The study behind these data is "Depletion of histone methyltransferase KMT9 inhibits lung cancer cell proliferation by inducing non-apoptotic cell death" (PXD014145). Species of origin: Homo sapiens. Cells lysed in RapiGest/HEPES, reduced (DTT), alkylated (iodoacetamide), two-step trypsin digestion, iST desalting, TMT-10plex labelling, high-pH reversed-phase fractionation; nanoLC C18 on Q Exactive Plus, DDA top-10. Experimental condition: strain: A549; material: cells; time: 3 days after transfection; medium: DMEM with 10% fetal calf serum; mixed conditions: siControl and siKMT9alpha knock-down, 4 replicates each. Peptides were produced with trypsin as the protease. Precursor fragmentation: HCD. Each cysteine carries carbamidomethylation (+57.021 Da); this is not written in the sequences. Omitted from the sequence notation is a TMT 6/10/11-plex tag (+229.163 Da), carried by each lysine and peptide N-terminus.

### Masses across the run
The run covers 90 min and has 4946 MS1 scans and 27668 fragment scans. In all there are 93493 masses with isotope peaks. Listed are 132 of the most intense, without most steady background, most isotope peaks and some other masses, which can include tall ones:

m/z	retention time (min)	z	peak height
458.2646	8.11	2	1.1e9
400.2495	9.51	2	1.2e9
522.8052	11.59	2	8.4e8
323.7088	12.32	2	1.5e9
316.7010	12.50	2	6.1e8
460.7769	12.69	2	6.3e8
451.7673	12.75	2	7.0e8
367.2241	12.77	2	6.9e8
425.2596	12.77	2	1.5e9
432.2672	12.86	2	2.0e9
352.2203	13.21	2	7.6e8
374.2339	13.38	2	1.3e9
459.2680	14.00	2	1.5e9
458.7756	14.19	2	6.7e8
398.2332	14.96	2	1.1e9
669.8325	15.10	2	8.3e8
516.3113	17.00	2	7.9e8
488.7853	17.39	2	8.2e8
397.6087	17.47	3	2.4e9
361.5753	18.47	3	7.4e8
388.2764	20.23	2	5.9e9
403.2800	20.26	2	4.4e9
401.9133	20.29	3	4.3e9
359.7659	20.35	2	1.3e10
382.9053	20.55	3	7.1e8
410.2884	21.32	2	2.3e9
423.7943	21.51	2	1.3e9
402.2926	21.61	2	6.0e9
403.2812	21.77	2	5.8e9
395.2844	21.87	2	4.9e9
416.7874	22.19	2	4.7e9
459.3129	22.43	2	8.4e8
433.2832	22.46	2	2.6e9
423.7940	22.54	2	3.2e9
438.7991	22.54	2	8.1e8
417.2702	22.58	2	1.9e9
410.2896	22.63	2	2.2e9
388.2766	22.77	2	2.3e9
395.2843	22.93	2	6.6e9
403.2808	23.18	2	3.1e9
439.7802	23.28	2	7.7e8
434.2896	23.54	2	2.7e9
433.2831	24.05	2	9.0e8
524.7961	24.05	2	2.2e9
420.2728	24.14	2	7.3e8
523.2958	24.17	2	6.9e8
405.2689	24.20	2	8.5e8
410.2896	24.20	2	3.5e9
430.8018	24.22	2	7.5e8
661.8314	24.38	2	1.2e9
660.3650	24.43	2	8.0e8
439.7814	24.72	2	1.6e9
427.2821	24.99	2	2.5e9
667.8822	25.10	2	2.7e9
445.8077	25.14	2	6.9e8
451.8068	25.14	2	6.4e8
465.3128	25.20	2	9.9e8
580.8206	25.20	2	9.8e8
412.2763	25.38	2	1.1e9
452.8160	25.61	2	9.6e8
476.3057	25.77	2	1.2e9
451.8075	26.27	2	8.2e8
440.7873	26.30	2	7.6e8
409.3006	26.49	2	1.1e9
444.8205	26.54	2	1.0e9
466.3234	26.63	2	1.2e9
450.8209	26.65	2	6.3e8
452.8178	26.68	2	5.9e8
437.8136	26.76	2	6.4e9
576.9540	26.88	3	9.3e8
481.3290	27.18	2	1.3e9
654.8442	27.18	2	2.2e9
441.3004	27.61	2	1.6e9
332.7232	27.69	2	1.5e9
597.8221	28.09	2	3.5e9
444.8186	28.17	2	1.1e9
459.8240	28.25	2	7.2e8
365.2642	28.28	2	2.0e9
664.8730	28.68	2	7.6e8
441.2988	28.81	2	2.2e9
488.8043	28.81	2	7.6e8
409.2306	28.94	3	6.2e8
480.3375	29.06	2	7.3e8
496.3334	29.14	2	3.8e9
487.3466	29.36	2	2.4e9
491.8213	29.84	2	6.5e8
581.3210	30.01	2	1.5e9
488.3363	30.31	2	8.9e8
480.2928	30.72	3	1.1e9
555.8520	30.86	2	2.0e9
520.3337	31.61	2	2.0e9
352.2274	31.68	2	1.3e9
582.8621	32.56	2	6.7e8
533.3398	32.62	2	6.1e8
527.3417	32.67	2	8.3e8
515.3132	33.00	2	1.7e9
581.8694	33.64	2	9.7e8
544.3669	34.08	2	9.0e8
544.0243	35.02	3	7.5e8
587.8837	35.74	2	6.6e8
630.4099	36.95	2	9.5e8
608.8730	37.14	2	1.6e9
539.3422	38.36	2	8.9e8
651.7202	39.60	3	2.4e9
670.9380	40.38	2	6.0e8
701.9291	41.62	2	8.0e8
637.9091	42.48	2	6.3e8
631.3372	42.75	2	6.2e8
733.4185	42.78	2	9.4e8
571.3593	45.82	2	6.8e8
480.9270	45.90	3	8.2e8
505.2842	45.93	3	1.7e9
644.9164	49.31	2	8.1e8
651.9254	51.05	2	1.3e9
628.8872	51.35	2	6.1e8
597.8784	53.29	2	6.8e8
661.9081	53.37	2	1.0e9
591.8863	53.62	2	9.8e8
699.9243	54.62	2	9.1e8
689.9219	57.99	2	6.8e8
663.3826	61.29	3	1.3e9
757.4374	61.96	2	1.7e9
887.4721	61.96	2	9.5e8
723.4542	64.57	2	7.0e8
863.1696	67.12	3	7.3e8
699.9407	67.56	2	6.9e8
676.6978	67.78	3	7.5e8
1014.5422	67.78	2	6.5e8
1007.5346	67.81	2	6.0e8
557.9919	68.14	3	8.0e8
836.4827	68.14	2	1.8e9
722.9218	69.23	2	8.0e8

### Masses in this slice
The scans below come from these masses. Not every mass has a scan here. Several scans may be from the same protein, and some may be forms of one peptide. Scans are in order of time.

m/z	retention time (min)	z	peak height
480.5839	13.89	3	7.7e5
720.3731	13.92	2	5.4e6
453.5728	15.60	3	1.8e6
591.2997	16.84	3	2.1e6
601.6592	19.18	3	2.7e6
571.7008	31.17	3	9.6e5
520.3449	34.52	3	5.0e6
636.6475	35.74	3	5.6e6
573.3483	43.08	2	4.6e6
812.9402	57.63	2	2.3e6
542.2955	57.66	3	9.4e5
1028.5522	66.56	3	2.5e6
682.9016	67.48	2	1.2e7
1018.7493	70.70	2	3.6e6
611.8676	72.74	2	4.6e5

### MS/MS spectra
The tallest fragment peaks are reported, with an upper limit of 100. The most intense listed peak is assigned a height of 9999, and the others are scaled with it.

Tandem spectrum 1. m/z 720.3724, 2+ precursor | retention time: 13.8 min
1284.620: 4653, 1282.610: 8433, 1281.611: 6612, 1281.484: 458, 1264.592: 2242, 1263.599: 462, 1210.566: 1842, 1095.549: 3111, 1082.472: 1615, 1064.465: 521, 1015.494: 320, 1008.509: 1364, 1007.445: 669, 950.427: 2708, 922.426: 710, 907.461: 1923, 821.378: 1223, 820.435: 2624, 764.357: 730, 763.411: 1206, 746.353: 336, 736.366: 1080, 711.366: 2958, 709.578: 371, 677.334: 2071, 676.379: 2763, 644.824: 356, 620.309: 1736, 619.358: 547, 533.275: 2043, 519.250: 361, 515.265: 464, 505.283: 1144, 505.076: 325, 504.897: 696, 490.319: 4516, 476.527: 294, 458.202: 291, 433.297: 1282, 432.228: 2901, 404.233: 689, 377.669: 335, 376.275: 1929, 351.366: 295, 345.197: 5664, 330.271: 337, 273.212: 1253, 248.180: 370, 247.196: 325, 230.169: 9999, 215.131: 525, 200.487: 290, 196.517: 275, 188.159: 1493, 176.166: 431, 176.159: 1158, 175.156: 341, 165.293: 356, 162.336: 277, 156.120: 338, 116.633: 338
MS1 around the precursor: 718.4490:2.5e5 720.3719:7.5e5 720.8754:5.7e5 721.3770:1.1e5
ID: DSTSGSGEGGK
Chance of being right: 99%
From: DnaJ homolog subfamily B member 14 (DNAJB14, Q8TBM8)
What each peak is: 376.275 is y1 | 433.297 is y2 | 490.319 is y3 | 619.358 is y4 | 676.379 is y5 | 763.411 is y6 | 820.435 is y7 | 907.461 is y8 | 1008.509 is y9 | 1095.549 is y10 | 345.197 is b1 | 432.228 is b2 | 533.275 is b3 | 620.309 is b4 | 677.334 is b5 | 764.357 is b6 | 821.378 is b7 | 950.427 is b8 | 1007.445 is b9 | 1064.465 is b10 | 515.265 is b3-18 | 746.353 is b6-18 | 404.233 is a2 | 505.283 is a3 | 736.366 is a6 | 922.426 is a8 | 711.366 is prec-18(2+) | 230.169 is cleaved tag

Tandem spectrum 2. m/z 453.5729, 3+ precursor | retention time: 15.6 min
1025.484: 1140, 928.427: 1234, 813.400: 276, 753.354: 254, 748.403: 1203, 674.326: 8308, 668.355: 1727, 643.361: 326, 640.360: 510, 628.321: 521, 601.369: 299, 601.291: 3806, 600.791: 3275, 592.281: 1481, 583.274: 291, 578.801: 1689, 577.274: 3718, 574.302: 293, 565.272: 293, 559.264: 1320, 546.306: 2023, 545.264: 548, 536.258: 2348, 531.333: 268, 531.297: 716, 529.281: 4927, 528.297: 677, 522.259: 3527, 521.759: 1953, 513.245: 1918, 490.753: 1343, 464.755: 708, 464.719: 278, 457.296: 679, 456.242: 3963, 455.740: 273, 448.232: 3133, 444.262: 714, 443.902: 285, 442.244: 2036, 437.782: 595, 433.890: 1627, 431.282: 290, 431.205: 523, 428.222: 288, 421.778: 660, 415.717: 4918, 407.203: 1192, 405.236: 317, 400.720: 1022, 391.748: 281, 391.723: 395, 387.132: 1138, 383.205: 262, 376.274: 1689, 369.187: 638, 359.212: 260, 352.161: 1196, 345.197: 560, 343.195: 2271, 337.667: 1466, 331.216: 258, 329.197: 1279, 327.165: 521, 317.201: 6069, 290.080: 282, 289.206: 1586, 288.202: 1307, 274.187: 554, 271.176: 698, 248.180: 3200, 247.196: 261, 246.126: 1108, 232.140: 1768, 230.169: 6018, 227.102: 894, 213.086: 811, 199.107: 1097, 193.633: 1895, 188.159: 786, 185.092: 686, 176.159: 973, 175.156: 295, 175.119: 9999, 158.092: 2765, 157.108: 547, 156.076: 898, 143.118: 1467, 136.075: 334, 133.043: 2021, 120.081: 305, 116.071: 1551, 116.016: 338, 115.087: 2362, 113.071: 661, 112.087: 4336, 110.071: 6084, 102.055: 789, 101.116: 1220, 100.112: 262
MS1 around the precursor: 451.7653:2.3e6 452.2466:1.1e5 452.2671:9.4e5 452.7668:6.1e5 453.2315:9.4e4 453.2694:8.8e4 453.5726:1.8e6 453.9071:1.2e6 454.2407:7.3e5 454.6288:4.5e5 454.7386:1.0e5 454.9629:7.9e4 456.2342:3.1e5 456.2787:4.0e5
ID: SPDRPECIR
Chance of being right: 99%
From: Mediator of RNA polymerase II transcription subunit 13 (MED13, Q9UHV7)
What each peak is: 175.119 is y1 | 288.202 is y2 | 448.232 is y3 | 577.274 is y4 | 674.326 is y5 | 337.667 is y5(2+) | 415.717 is y6(2+) | 521.759 is y8(2+) | 317.201 is b1 | 529.281 is b3 | 343.195 is b4(2+) | 391.723 is b5(2+) | 456.242 is b6(2+) | 536.258 is b7(2+) | 157.108 is y1-18 | 158.092 is y1-17 | 271.176 is y2-17 | 431.205 is y3-17 | 559.264 is y4-18 | 813.400 is y6-17 | 407.203 is y6-17(2+) | 928.427 is y7-17 | 464.719 is y7-17(2+) | 1025.484 is y8-17 | 513.245 is y8-17(2+) | 668.355 is b4-17 | 383.205 is b5-17(2+) | 289.206 is a1 | 185.092 is internal PD-28 | 199.107 is internal PE-28 | 213.086 is internal PD | 227.102 is internal PE | 290.080 is internal EC | 369.187 is internal PDR | 387.132 is internal PEC | 102.055 is immonium E | 112.087 is immonium R-17 | 133.043 is immonium C(cam) | 230.169 is cleaved tag

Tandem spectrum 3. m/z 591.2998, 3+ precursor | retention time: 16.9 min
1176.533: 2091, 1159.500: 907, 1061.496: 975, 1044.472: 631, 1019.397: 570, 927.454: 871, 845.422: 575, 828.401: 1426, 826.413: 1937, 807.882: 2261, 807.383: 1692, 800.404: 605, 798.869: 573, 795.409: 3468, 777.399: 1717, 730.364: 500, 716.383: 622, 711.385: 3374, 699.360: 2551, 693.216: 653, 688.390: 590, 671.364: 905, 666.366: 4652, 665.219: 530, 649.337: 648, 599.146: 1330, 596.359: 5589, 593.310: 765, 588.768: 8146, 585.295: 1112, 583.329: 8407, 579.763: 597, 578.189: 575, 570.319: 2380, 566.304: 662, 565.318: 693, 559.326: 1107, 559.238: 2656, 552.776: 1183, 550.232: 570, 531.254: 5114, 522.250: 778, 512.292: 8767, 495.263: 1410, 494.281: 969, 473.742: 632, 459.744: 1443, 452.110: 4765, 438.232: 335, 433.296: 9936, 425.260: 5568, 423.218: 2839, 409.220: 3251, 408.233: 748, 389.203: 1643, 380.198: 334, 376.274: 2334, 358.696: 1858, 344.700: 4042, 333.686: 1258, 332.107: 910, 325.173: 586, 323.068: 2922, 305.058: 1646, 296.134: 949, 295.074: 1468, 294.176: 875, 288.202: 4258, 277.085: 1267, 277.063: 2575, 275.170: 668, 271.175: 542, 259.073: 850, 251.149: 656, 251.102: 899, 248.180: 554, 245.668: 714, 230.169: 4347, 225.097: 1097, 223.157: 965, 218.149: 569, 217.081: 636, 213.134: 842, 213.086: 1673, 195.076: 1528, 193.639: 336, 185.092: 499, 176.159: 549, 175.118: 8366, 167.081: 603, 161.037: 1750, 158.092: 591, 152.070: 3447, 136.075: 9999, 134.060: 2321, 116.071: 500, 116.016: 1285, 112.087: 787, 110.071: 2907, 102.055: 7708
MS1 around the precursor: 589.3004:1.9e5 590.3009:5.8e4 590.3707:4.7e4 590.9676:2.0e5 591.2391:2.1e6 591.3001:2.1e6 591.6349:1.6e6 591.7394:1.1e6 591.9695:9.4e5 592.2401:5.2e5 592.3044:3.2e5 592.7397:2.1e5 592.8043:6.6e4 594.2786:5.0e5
ID: RSNEETDDYGK
Chance of being right: 99%
From: Cyclin-dependent kinase 12 (CDK12, Q9NYV4)
What each peak is: 376.274 is y1 | 433.296 is y2 | 596.359 is y3 | 711.385 is y4 | 826.413 is y5 | 927.454 is y6 | 193.639 is b1(2+) | 294.176 is b3(2+) | 716.383 is b4 | 358.696 is b4(2+) | 845.422 is b5 | 423.218 is b5(2+) | 473.742 is b6(2+) | 1061.496 is b7 | 531.254 is b7(2+) | 1176.533 is b8 | 588.768 is b8(2+) | 570.319 is b3-17 | 699.360 is b4-17 | 828.401 is b5-17 | 1044.472 is b7-17 | 522.250 is b7-18(2+) | 1159.500 is b8-17 | 579.763 is b8-18(2+) | 688.390 is a4 | 585.295 is prec-18(3+) | 332.107 is internal TDD | 102.055 is immonium E | 112.087 is immonium R-17 | 136.075 is immonium Y | 230.169 is cleaved tag

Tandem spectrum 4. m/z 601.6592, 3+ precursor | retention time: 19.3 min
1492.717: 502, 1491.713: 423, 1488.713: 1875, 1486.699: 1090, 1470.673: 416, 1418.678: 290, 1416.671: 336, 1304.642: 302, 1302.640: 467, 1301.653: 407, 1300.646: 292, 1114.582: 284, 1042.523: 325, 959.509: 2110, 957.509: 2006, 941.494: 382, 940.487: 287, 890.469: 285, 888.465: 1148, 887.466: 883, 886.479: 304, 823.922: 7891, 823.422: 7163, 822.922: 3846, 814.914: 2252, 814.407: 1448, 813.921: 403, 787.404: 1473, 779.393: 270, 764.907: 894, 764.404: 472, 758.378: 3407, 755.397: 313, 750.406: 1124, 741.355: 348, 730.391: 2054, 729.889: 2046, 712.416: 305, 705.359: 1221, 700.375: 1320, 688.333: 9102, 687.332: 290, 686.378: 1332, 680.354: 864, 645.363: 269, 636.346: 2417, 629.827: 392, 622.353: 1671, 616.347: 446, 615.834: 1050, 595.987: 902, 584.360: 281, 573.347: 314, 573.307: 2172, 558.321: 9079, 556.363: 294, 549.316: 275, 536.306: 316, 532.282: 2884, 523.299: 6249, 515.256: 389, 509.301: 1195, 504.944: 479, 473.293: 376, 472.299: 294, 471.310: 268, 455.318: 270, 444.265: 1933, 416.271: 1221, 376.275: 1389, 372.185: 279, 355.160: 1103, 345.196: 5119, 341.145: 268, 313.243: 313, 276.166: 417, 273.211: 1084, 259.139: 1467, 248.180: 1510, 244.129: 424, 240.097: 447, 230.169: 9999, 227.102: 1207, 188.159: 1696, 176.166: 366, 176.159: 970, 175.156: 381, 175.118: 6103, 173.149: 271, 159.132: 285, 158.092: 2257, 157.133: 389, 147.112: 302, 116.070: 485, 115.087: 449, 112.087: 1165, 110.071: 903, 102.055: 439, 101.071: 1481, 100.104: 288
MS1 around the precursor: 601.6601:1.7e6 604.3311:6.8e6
ID: DVEDKPEQQTR
Chance of being right: 99%
From: Centriole, cilia and spindle-associated protein (CCSAP, Q6IQ19)
What each peak is: 175.118 is y1 | 276.166 is y2 | 532.282 is y4 | 758.378 is y6 | 558.321 is y7(2+) | 615.834 is y8(2+) | 680.354 is y9(2+) | 729.889 is y10(2+) | 345.196 is b1 | 444.265 is b2 | 573.307 is b3 | 688.333 is b4 | 523.299 is b5(2+) | 636.346 is b7(2+) | 700.375 is b8(2+) | 764.404 is b9(2+) | 158.092 is y1-17 | 259.139 is y2-17 | 515.256 is y4-17 | 741.355 is y6-17 | 549.316 is y7-18(2+) | 755.397 is b9-18(2+) | 416.271 is a2 | 595.987 is prec-17(3+) | 227.102 is internal PE | 355.160 is internal PEQ | 455.318 is internal KP | 473.293 is internal DK | 584.360 is internal KPE | 712.416 is internal KPEQ | 101.071 is immonium Q | 102.055 is immonium E | 112.087 is immonium R-17 | 230.169 is cleaved tag | 730.391 is y10(2+)+i

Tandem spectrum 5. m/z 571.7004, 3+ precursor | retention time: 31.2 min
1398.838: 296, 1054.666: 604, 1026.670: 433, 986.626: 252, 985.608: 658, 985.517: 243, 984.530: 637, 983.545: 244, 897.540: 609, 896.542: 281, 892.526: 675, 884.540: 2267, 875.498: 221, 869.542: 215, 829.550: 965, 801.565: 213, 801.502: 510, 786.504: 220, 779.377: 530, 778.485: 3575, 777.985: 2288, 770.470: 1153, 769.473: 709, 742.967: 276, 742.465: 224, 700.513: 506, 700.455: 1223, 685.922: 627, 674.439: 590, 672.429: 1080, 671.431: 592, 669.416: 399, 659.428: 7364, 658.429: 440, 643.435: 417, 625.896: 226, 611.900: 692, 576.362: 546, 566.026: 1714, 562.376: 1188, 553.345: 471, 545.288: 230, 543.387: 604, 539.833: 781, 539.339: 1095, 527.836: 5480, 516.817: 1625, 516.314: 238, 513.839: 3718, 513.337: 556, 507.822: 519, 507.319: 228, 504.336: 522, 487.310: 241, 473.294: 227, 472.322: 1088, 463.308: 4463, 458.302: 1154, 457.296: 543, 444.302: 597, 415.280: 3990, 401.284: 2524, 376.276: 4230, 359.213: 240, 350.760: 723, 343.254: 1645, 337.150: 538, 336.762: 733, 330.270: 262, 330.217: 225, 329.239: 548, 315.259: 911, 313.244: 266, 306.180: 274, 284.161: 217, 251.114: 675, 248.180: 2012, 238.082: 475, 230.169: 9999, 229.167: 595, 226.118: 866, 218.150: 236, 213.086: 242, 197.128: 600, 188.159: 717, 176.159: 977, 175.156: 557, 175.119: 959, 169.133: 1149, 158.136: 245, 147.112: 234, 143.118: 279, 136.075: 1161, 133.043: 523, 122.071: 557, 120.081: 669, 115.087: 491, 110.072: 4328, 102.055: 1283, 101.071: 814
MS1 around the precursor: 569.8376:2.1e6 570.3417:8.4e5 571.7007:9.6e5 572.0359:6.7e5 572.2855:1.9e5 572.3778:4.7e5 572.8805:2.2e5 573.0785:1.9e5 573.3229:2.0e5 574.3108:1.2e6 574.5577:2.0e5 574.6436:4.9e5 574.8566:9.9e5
ID: LKEPQPVSK
Chance of being right: 99%
From: Zinc finger protein 532 (ZNF532, Q9HCE3)
What each peak is: 376.276 is y1 | 463.308 is y2 | 562.376 is y3 | 659.428 is y4 | 330.217 is y4(2+) | 884.540 is y6 | 685.922 is y8(2+) | 343.254 is b1 | 700.513 is b2 | 350.760 is b2(2+) | 829.550 is b3 | 415.280 is b3(2+) | 1054.666 is b5 | 527.836 is b5(2+) | 576.362 is b6(2+) | 625.896 is b7(2+) | 669.416 is b8(2+) | 769.473 is y5-18 | 315.259 is a1 | 801.565 is a3 | 1026.670 is a5 | 566.026 is prec-17(3+) | 284.161 is internal PVS | 101.071 is immonium Q | 102.055 is immonium E | 230.169 is cleaved tag

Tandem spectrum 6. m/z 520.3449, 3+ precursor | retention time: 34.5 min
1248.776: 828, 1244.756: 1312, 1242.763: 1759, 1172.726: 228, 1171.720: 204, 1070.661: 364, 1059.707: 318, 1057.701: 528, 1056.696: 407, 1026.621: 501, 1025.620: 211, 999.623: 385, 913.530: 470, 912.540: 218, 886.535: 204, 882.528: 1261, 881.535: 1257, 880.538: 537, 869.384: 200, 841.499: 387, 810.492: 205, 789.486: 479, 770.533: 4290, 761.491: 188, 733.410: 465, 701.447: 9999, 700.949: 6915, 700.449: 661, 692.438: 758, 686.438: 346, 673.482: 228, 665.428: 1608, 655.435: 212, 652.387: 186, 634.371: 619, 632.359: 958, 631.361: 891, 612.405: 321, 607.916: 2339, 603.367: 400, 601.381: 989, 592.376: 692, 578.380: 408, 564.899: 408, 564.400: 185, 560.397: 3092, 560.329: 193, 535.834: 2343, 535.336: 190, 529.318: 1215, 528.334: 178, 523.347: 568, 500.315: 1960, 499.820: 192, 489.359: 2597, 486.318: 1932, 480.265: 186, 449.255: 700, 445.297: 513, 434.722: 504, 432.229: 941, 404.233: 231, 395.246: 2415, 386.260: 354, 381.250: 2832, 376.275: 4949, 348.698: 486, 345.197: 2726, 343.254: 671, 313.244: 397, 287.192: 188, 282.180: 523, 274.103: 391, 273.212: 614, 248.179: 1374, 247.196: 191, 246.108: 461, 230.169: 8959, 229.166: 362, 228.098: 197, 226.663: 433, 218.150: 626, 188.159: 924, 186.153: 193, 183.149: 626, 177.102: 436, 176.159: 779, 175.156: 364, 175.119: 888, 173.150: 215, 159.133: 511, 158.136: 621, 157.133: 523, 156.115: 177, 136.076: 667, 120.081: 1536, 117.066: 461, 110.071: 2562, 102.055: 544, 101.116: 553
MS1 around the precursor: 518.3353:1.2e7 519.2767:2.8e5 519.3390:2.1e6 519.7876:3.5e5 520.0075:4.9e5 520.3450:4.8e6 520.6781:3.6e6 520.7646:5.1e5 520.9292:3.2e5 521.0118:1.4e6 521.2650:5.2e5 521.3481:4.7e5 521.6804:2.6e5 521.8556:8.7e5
ID: DSKPIALK
Chance of being right: 99%
From: Cyclin-dependent kinase 12 (CDK12, Q9NYV4)
What each peak is: 376.275 is y1 | 489.359 is y2 | 560.397 is y3 | 673.482 is y4 | 770.533 is y5 | 564.400 is y6(2+) | 607.916 is y7(2+) | 345.197 is b1 | 432.229 is b2 | 789.486 is b3 | 395.246 is b3(2+) | 886.535 is b4 | 999.623 is b5 | 500.315 is b5(2+) | 1070.661 is b6 | 535.834 is b6(2+) | 592.376 is b7(2+) | 404.233 is a2 | 761.491 is a3 | 282.180 is internal PIA | 655.435 is internal SKPI | 230.169 is cleaved tag

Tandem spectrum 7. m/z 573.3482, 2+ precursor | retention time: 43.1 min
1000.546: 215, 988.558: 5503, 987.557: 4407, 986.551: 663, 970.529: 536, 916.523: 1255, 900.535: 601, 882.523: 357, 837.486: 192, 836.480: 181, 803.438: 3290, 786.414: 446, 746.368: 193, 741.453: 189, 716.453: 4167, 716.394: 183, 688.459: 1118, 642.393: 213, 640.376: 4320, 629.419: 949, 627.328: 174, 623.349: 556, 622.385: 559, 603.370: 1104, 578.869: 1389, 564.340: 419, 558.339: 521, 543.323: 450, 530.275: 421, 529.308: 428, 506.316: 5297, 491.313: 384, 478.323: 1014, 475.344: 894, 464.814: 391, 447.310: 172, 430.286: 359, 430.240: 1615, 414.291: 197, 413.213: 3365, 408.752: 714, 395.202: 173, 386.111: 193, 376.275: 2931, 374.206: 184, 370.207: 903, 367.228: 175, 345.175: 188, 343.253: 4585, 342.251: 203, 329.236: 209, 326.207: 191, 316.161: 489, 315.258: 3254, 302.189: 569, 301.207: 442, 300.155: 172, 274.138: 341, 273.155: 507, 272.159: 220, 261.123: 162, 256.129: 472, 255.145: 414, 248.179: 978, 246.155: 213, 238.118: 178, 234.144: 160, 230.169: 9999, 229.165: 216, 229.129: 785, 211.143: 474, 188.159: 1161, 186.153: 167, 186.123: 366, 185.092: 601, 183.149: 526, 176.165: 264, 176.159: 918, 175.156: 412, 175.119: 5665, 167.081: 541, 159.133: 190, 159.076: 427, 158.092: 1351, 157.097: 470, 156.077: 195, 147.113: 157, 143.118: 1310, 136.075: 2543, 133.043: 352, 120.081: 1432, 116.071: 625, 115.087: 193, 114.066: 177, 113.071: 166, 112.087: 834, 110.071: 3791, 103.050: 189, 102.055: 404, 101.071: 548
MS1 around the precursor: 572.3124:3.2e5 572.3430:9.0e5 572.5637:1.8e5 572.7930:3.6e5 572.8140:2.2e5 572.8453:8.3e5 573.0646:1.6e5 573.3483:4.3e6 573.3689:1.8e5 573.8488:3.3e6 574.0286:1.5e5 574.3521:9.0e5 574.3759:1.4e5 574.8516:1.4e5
ID: LYPLPSAR
Chance of being right: 99%
From: DnaJ homolog subfamily B member 14 (DNAJB14, Q8TBM8)
What each peak is: 175.119 is y1 | 246.155 is y2 | 430.240 is y4 | 543.323 is y5 | 640.376 is y6 | 803.438 is y7 | 343.253 is b1 | 506.316 is b2 | 603.370 is b3 | 716.453 is b4 | 900.535 is b6 | 158.092 is y1-17 | 229.129 is y2-17 | 316.161 is y3-17 | 413.213 is y4-17 | 623.349 is y6-17 | 786.414 is y7-17 | 882.523 is b6-18 | 315.258 is a1 | 478.323 is a2 | 688.459 is a4 | 564.340 is prec-18(2+) | 157.097 is internal PS-28 | 159.076 is internal SA | 167.081 is internal PS-18 | 183.149 is internal PL-28 | 185.092 is internal PS | 211.143 is internal PL | 238.118 is internal PSA-18 | 256.129 is internal PSA | 261.123 is internal YP | 374.206 is internal YPL | 112.087 is immonium R-17 | 136.075 is immonium Y | 230.169 is cleaved tag

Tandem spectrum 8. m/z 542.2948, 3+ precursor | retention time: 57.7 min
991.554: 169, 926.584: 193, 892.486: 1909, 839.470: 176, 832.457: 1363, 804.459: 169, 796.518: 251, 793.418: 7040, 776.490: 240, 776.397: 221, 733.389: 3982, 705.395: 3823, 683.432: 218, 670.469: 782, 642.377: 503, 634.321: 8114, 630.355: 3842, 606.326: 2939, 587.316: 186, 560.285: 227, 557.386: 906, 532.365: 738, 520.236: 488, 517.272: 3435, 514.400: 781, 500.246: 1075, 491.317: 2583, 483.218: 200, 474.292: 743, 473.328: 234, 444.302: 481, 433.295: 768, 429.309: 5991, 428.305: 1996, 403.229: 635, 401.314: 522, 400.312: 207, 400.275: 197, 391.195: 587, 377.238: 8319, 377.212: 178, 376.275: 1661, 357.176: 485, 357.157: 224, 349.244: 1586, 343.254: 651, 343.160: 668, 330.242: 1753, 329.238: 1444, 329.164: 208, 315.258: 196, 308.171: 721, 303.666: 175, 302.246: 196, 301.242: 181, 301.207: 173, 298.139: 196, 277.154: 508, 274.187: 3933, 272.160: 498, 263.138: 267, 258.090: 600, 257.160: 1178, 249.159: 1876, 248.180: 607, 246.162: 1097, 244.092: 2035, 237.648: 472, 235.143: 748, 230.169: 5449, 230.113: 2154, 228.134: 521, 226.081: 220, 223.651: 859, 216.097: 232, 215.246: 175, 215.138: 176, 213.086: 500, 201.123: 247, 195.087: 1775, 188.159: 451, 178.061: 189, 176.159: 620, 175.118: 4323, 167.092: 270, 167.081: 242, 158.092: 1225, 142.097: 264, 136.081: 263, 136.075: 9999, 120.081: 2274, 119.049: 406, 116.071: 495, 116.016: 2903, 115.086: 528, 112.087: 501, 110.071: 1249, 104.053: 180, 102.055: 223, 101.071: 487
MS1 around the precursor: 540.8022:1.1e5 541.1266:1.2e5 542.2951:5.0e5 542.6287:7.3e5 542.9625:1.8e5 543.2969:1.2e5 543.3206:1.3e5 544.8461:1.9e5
ID: FPCVVYINEVR
Chance of being right: 99%
From: Protein virilizer homolog (VIRMA, Q69YN4)
What each peak is: 175.118 is y1 | 274.187 is y2 | 403.229 is y3 | 517.272 is y4 | 630.355 is y5 | 793.418 is y6 | 892.486 is y7 | 991.554 is y8 | 377.238 is b1 | 474.292 is b2 | 634.321 is b3 | 733.389 is b4 | 832.457 is b5 | 158.092 is y1-17 | 257.160 is y2-17 | 500.246 is y4-17 | 776.397 is y6-17 | 349.244 is a1 | 606.326 is a3 | 705.395 is a4 | 804.459 is a5 | 216.097 is internal NE-28 | 226.081 is internal NE-18 | 228.134 is internal IN | 235.143 is internal VY-28 | 244.092 is internal NE | 249.159 is internal YI-28 | 258.090 is internal PC | 263.138 is internal VY | 277.154 is internal YI | 343.160 is internal NEV | 357.157 is internal PCV | 357.176 is internal INE | 391.195 is internal YIN | 520.236 is internal YINE | 102.055 is immonium E | 112.087 is immonium R-17 | 120.081 is immonium F | 136.075 is immonium Y | 230.169 is cleaved tag

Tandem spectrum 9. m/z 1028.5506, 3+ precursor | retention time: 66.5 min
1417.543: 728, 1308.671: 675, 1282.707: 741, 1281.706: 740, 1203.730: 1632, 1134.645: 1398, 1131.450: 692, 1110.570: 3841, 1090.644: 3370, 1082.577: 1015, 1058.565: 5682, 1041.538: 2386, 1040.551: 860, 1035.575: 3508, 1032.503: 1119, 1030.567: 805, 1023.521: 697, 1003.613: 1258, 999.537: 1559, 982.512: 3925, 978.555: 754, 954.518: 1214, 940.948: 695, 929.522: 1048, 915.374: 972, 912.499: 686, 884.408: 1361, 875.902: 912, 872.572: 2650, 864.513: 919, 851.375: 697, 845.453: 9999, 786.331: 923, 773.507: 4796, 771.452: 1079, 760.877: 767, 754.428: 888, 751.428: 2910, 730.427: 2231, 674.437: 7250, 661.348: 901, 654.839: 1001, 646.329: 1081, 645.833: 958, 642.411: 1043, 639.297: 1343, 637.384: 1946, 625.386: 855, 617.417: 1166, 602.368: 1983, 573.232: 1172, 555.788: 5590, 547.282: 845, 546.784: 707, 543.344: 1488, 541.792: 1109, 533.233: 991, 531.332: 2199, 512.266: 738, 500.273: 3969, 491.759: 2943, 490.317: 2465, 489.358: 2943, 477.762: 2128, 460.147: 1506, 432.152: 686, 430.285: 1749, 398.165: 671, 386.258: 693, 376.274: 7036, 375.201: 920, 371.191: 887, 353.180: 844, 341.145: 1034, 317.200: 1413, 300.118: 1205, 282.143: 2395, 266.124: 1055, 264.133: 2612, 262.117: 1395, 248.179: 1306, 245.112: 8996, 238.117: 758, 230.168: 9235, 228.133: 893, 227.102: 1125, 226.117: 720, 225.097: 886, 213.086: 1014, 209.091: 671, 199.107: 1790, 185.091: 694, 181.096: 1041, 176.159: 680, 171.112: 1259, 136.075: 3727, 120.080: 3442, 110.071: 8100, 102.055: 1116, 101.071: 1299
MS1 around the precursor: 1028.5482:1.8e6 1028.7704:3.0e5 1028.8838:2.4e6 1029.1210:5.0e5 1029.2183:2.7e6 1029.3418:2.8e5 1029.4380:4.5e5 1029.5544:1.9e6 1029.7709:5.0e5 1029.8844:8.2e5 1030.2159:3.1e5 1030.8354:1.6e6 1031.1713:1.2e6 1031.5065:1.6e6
ID: SITAQDHQPTPDSCIISMVVGQLK
Chance of being right: 99%
From: Nuclear transport factor 2 (NUTF2, P61970)
What each peak is: 376.274 is y1 | 489.358 is y2 | 617.417 is y3 | 674.437 is y4 | 773.507 is y5 | 872.572 is y6 | 1003.613 is y7 | 1090.644 is y8 | 1203.730 is y9 | 317.200 is b1 | 430.285 is b2 | 531.332 is b3 | 602.368 is b4 | 730.427 is b5 | 845.453 is b6 | 982.512 is b7 | 491.759 is b7(2+) | 1110.570 is b8 | 555.788 is b8(2+) | 1308.671 is b10 | 654.839 is b10(2+) | 760.877 is b12(2+) | 884.408 is b14(2+) | 940.948 is b15(2+) | 546.784 is b8-18(2+) | 645.833 is b10-18(2+) | 646.329 is b10-17(2+) | 875.902 is b14-17(2+) | 1032.503 is b17-17(2+) | 954.518 is a7 | 1082.577 is a8 | 171.112 is internal PT-28 | 181.096 is internal PT-18 | 185.091 is internal PD-28 | 199.107 is internal PT | 213.086 is internal PD | 226.117 is internal QP | 266.124 is internal HQ | 300.118 is internal PDS | 460.147 is internal PDSC | 573.232 is internal PDSCI | 101.071 is immonium Q | 110.071 is immonium H | 230.168 is cleaved tag | 547.282 is b8-18(2+)+i

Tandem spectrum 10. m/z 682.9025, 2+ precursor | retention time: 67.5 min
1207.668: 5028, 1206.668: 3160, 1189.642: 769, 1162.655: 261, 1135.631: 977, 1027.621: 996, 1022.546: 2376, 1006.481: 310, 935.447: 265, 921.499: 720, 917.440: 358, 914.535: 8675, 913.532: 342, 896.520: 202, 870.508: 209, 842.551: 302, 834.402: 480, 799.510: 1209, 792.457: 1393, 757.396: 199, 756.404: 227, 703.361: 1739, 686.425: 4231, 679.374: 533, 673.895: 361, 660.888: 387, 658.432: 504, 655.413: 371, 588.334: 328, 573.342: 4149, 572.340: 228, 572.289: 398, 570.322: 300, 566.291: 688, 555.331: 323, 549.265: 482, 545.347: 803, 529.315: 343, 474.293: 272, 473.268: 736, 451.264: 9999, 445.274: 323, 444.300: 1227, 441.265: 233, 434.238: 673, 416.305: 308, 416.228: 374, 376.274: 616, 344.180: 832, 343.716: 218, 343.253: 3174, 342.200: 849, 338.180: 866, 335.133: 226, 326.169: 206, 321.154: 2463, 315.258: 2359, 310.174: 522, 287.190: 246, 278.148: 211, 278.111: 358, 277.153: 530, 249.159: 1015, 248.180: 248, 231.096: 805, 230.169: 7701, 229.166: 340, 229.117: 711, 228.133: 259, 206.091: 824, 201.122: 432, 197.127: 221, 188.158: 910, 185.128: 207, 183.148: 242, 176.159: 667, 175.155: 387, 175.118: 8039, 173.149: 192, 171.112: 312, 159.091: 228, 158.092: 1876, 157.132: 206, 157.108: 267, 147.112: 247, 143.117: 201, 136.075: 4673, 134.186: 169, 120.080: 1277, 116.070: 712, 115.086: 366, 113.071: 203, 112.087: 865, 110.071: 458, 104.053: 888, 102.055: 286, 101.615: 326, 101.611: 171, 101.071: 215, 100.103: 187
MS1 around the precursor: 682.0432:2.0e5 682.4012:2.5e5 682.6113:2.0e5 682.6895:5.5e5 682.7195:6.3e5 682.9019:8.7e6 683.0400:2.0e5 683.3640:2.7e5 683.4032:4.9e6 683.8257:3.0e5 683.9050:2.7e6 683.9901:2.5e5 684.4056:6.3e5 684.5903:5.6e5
ID: LTELLDLYR
Chance of being right: 99%
From: Protein virilizer homolog (VIRMA, Q69YN4)
What each peak is: 175.118 is y1 | 338.180 is y2 | 451.264 is y3 | 566.291 is y4 | 679.374 is y5 | 792.457 is y6 | 921.499 is y7 | 1022.546 is y8 | 343.253 is b1 | 444.300 is b2 | 573.342 is b3 | 686.425 is b4 | 799.510 is b5 | 914.535 is b6 | 1027.621 is b7 | 157.108 is y1-18 | 158.092 is y1-17 | 321.154 is y2-17 | 434.238 is y3-17 | 549.265 is y4-17 | 555.331 is b3-18 | 896.520 is b6-18 | 315.258 is a1 | 416.305 is a2 | 545.347 is a3 | 658.432 is a4 | 673.895 is prec-18(2+) | 201.122 is internal LD-28 | 229.117 is internal LD | 231.096 is internal TE | 249.159 is internal LY-28 | 277.153 is internal LY | 326.169 is internal TEL-18 | 342.200 is internal LLD | 344.180 is internal TEL | 102.055 is immonium E | 112.087 is immonium R-17 | 136.075 is immonium Y | 230.169 is cleaved tag

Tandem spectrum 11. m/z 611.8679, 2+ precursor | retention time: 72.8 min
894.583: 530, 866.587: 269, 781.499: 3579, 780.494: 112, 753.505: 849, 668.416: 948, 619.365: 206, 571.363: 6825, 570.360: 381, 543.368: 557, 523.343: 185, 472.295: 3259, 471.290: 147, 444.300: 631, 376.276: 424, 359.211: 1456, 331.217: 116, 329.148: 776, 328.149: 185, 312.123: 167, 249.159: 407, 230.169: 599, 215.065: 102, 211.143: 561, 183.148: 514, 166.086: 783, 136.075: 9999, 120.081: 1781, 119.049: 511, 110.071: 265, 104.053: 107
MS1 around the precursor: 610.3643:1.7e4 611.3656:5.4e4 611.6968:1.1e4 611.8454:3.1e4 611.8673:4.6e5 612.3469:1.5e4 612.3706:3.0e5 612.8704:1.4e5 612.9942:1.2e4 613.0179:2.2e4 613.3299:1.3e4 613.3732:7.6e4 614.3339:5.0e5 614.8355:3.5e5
ID: ELVPLLYF
Chance of being right: 99%
From: Protein virilizer homolog (VIRMA, Q69YN4)
What each peak is: 166.086 is y1 | 329.148 is y2 | 359.211 is b1 | 472.295 is b2 | 571.363 is b3 | 668.416 is b4 | 781.499 is b5 | 894.583 is b6 | 331.217 is a1 | 444.300 is a2 | 543.368 is a3 | 753.505 is a5 | 866.587 is a6 | 183.148 is internal PL-28 | 211.143 is internal PL | 120.081 is immonium F | 136.075 is immonium Y | 230.169 is cleaved tag

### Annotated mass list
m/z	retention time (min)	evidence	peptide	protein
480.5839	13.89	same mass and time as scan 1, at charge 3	DSTSGSGEGGK	DNAJB14
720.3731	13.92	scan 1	DSTSGSGEGGK	DNAJB14
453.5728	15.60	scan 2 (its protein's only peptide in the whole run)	SPDRPECIR	MED13 (rests on one peptide)
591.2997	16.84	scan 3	RSNEETDDYGK	CDK12
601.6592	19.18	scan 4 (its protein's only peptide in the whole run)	DVEDKPEQQTR	CCSAP (rests on one peptide)
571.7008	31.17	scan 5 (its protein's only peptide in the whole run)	LKEPQPVSK	ZNF532 (rests on one peptide)
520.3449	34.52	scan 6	DSKPIALK	CDK12
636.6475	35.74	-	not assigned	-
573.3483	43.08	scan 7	LYPLPSAR	DNAJB14
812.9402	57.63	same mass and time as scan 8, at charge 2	FPCVVYINEVR	VIRMA
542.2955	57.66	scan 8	FPCVVYINEVR	VIRMA
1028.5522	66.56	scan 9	SITAQDHQPTPDSCIISMVVGQLK	NUTF2
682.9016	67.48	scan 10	LTELLDLYR	VIRMA
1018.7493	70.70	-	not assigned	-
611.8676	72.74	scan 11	ELVPLLYF	VIRMA

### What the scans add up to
- Scans 1 and 7: 2 peptides of DnaJ homolog subfamily B member 14 (DNAJB14, Q8TBM8). These scans cover residues 37-44 and 80-90 of its 379 residues.
- Scans 3 and 6: 2 peptides of Cyclin-dependent kinase 12 (CDK12, Q9NYV4). These scans cover residues 153-163 and 502-509 of its 1490 residues.
- Scans 8, 10 and 11: 3 peptides of Protein virilizer homolog (VIRMA, Q69YN4). These scans cover residues 31-41, 344-351 and 385-393 of its 1812 residues.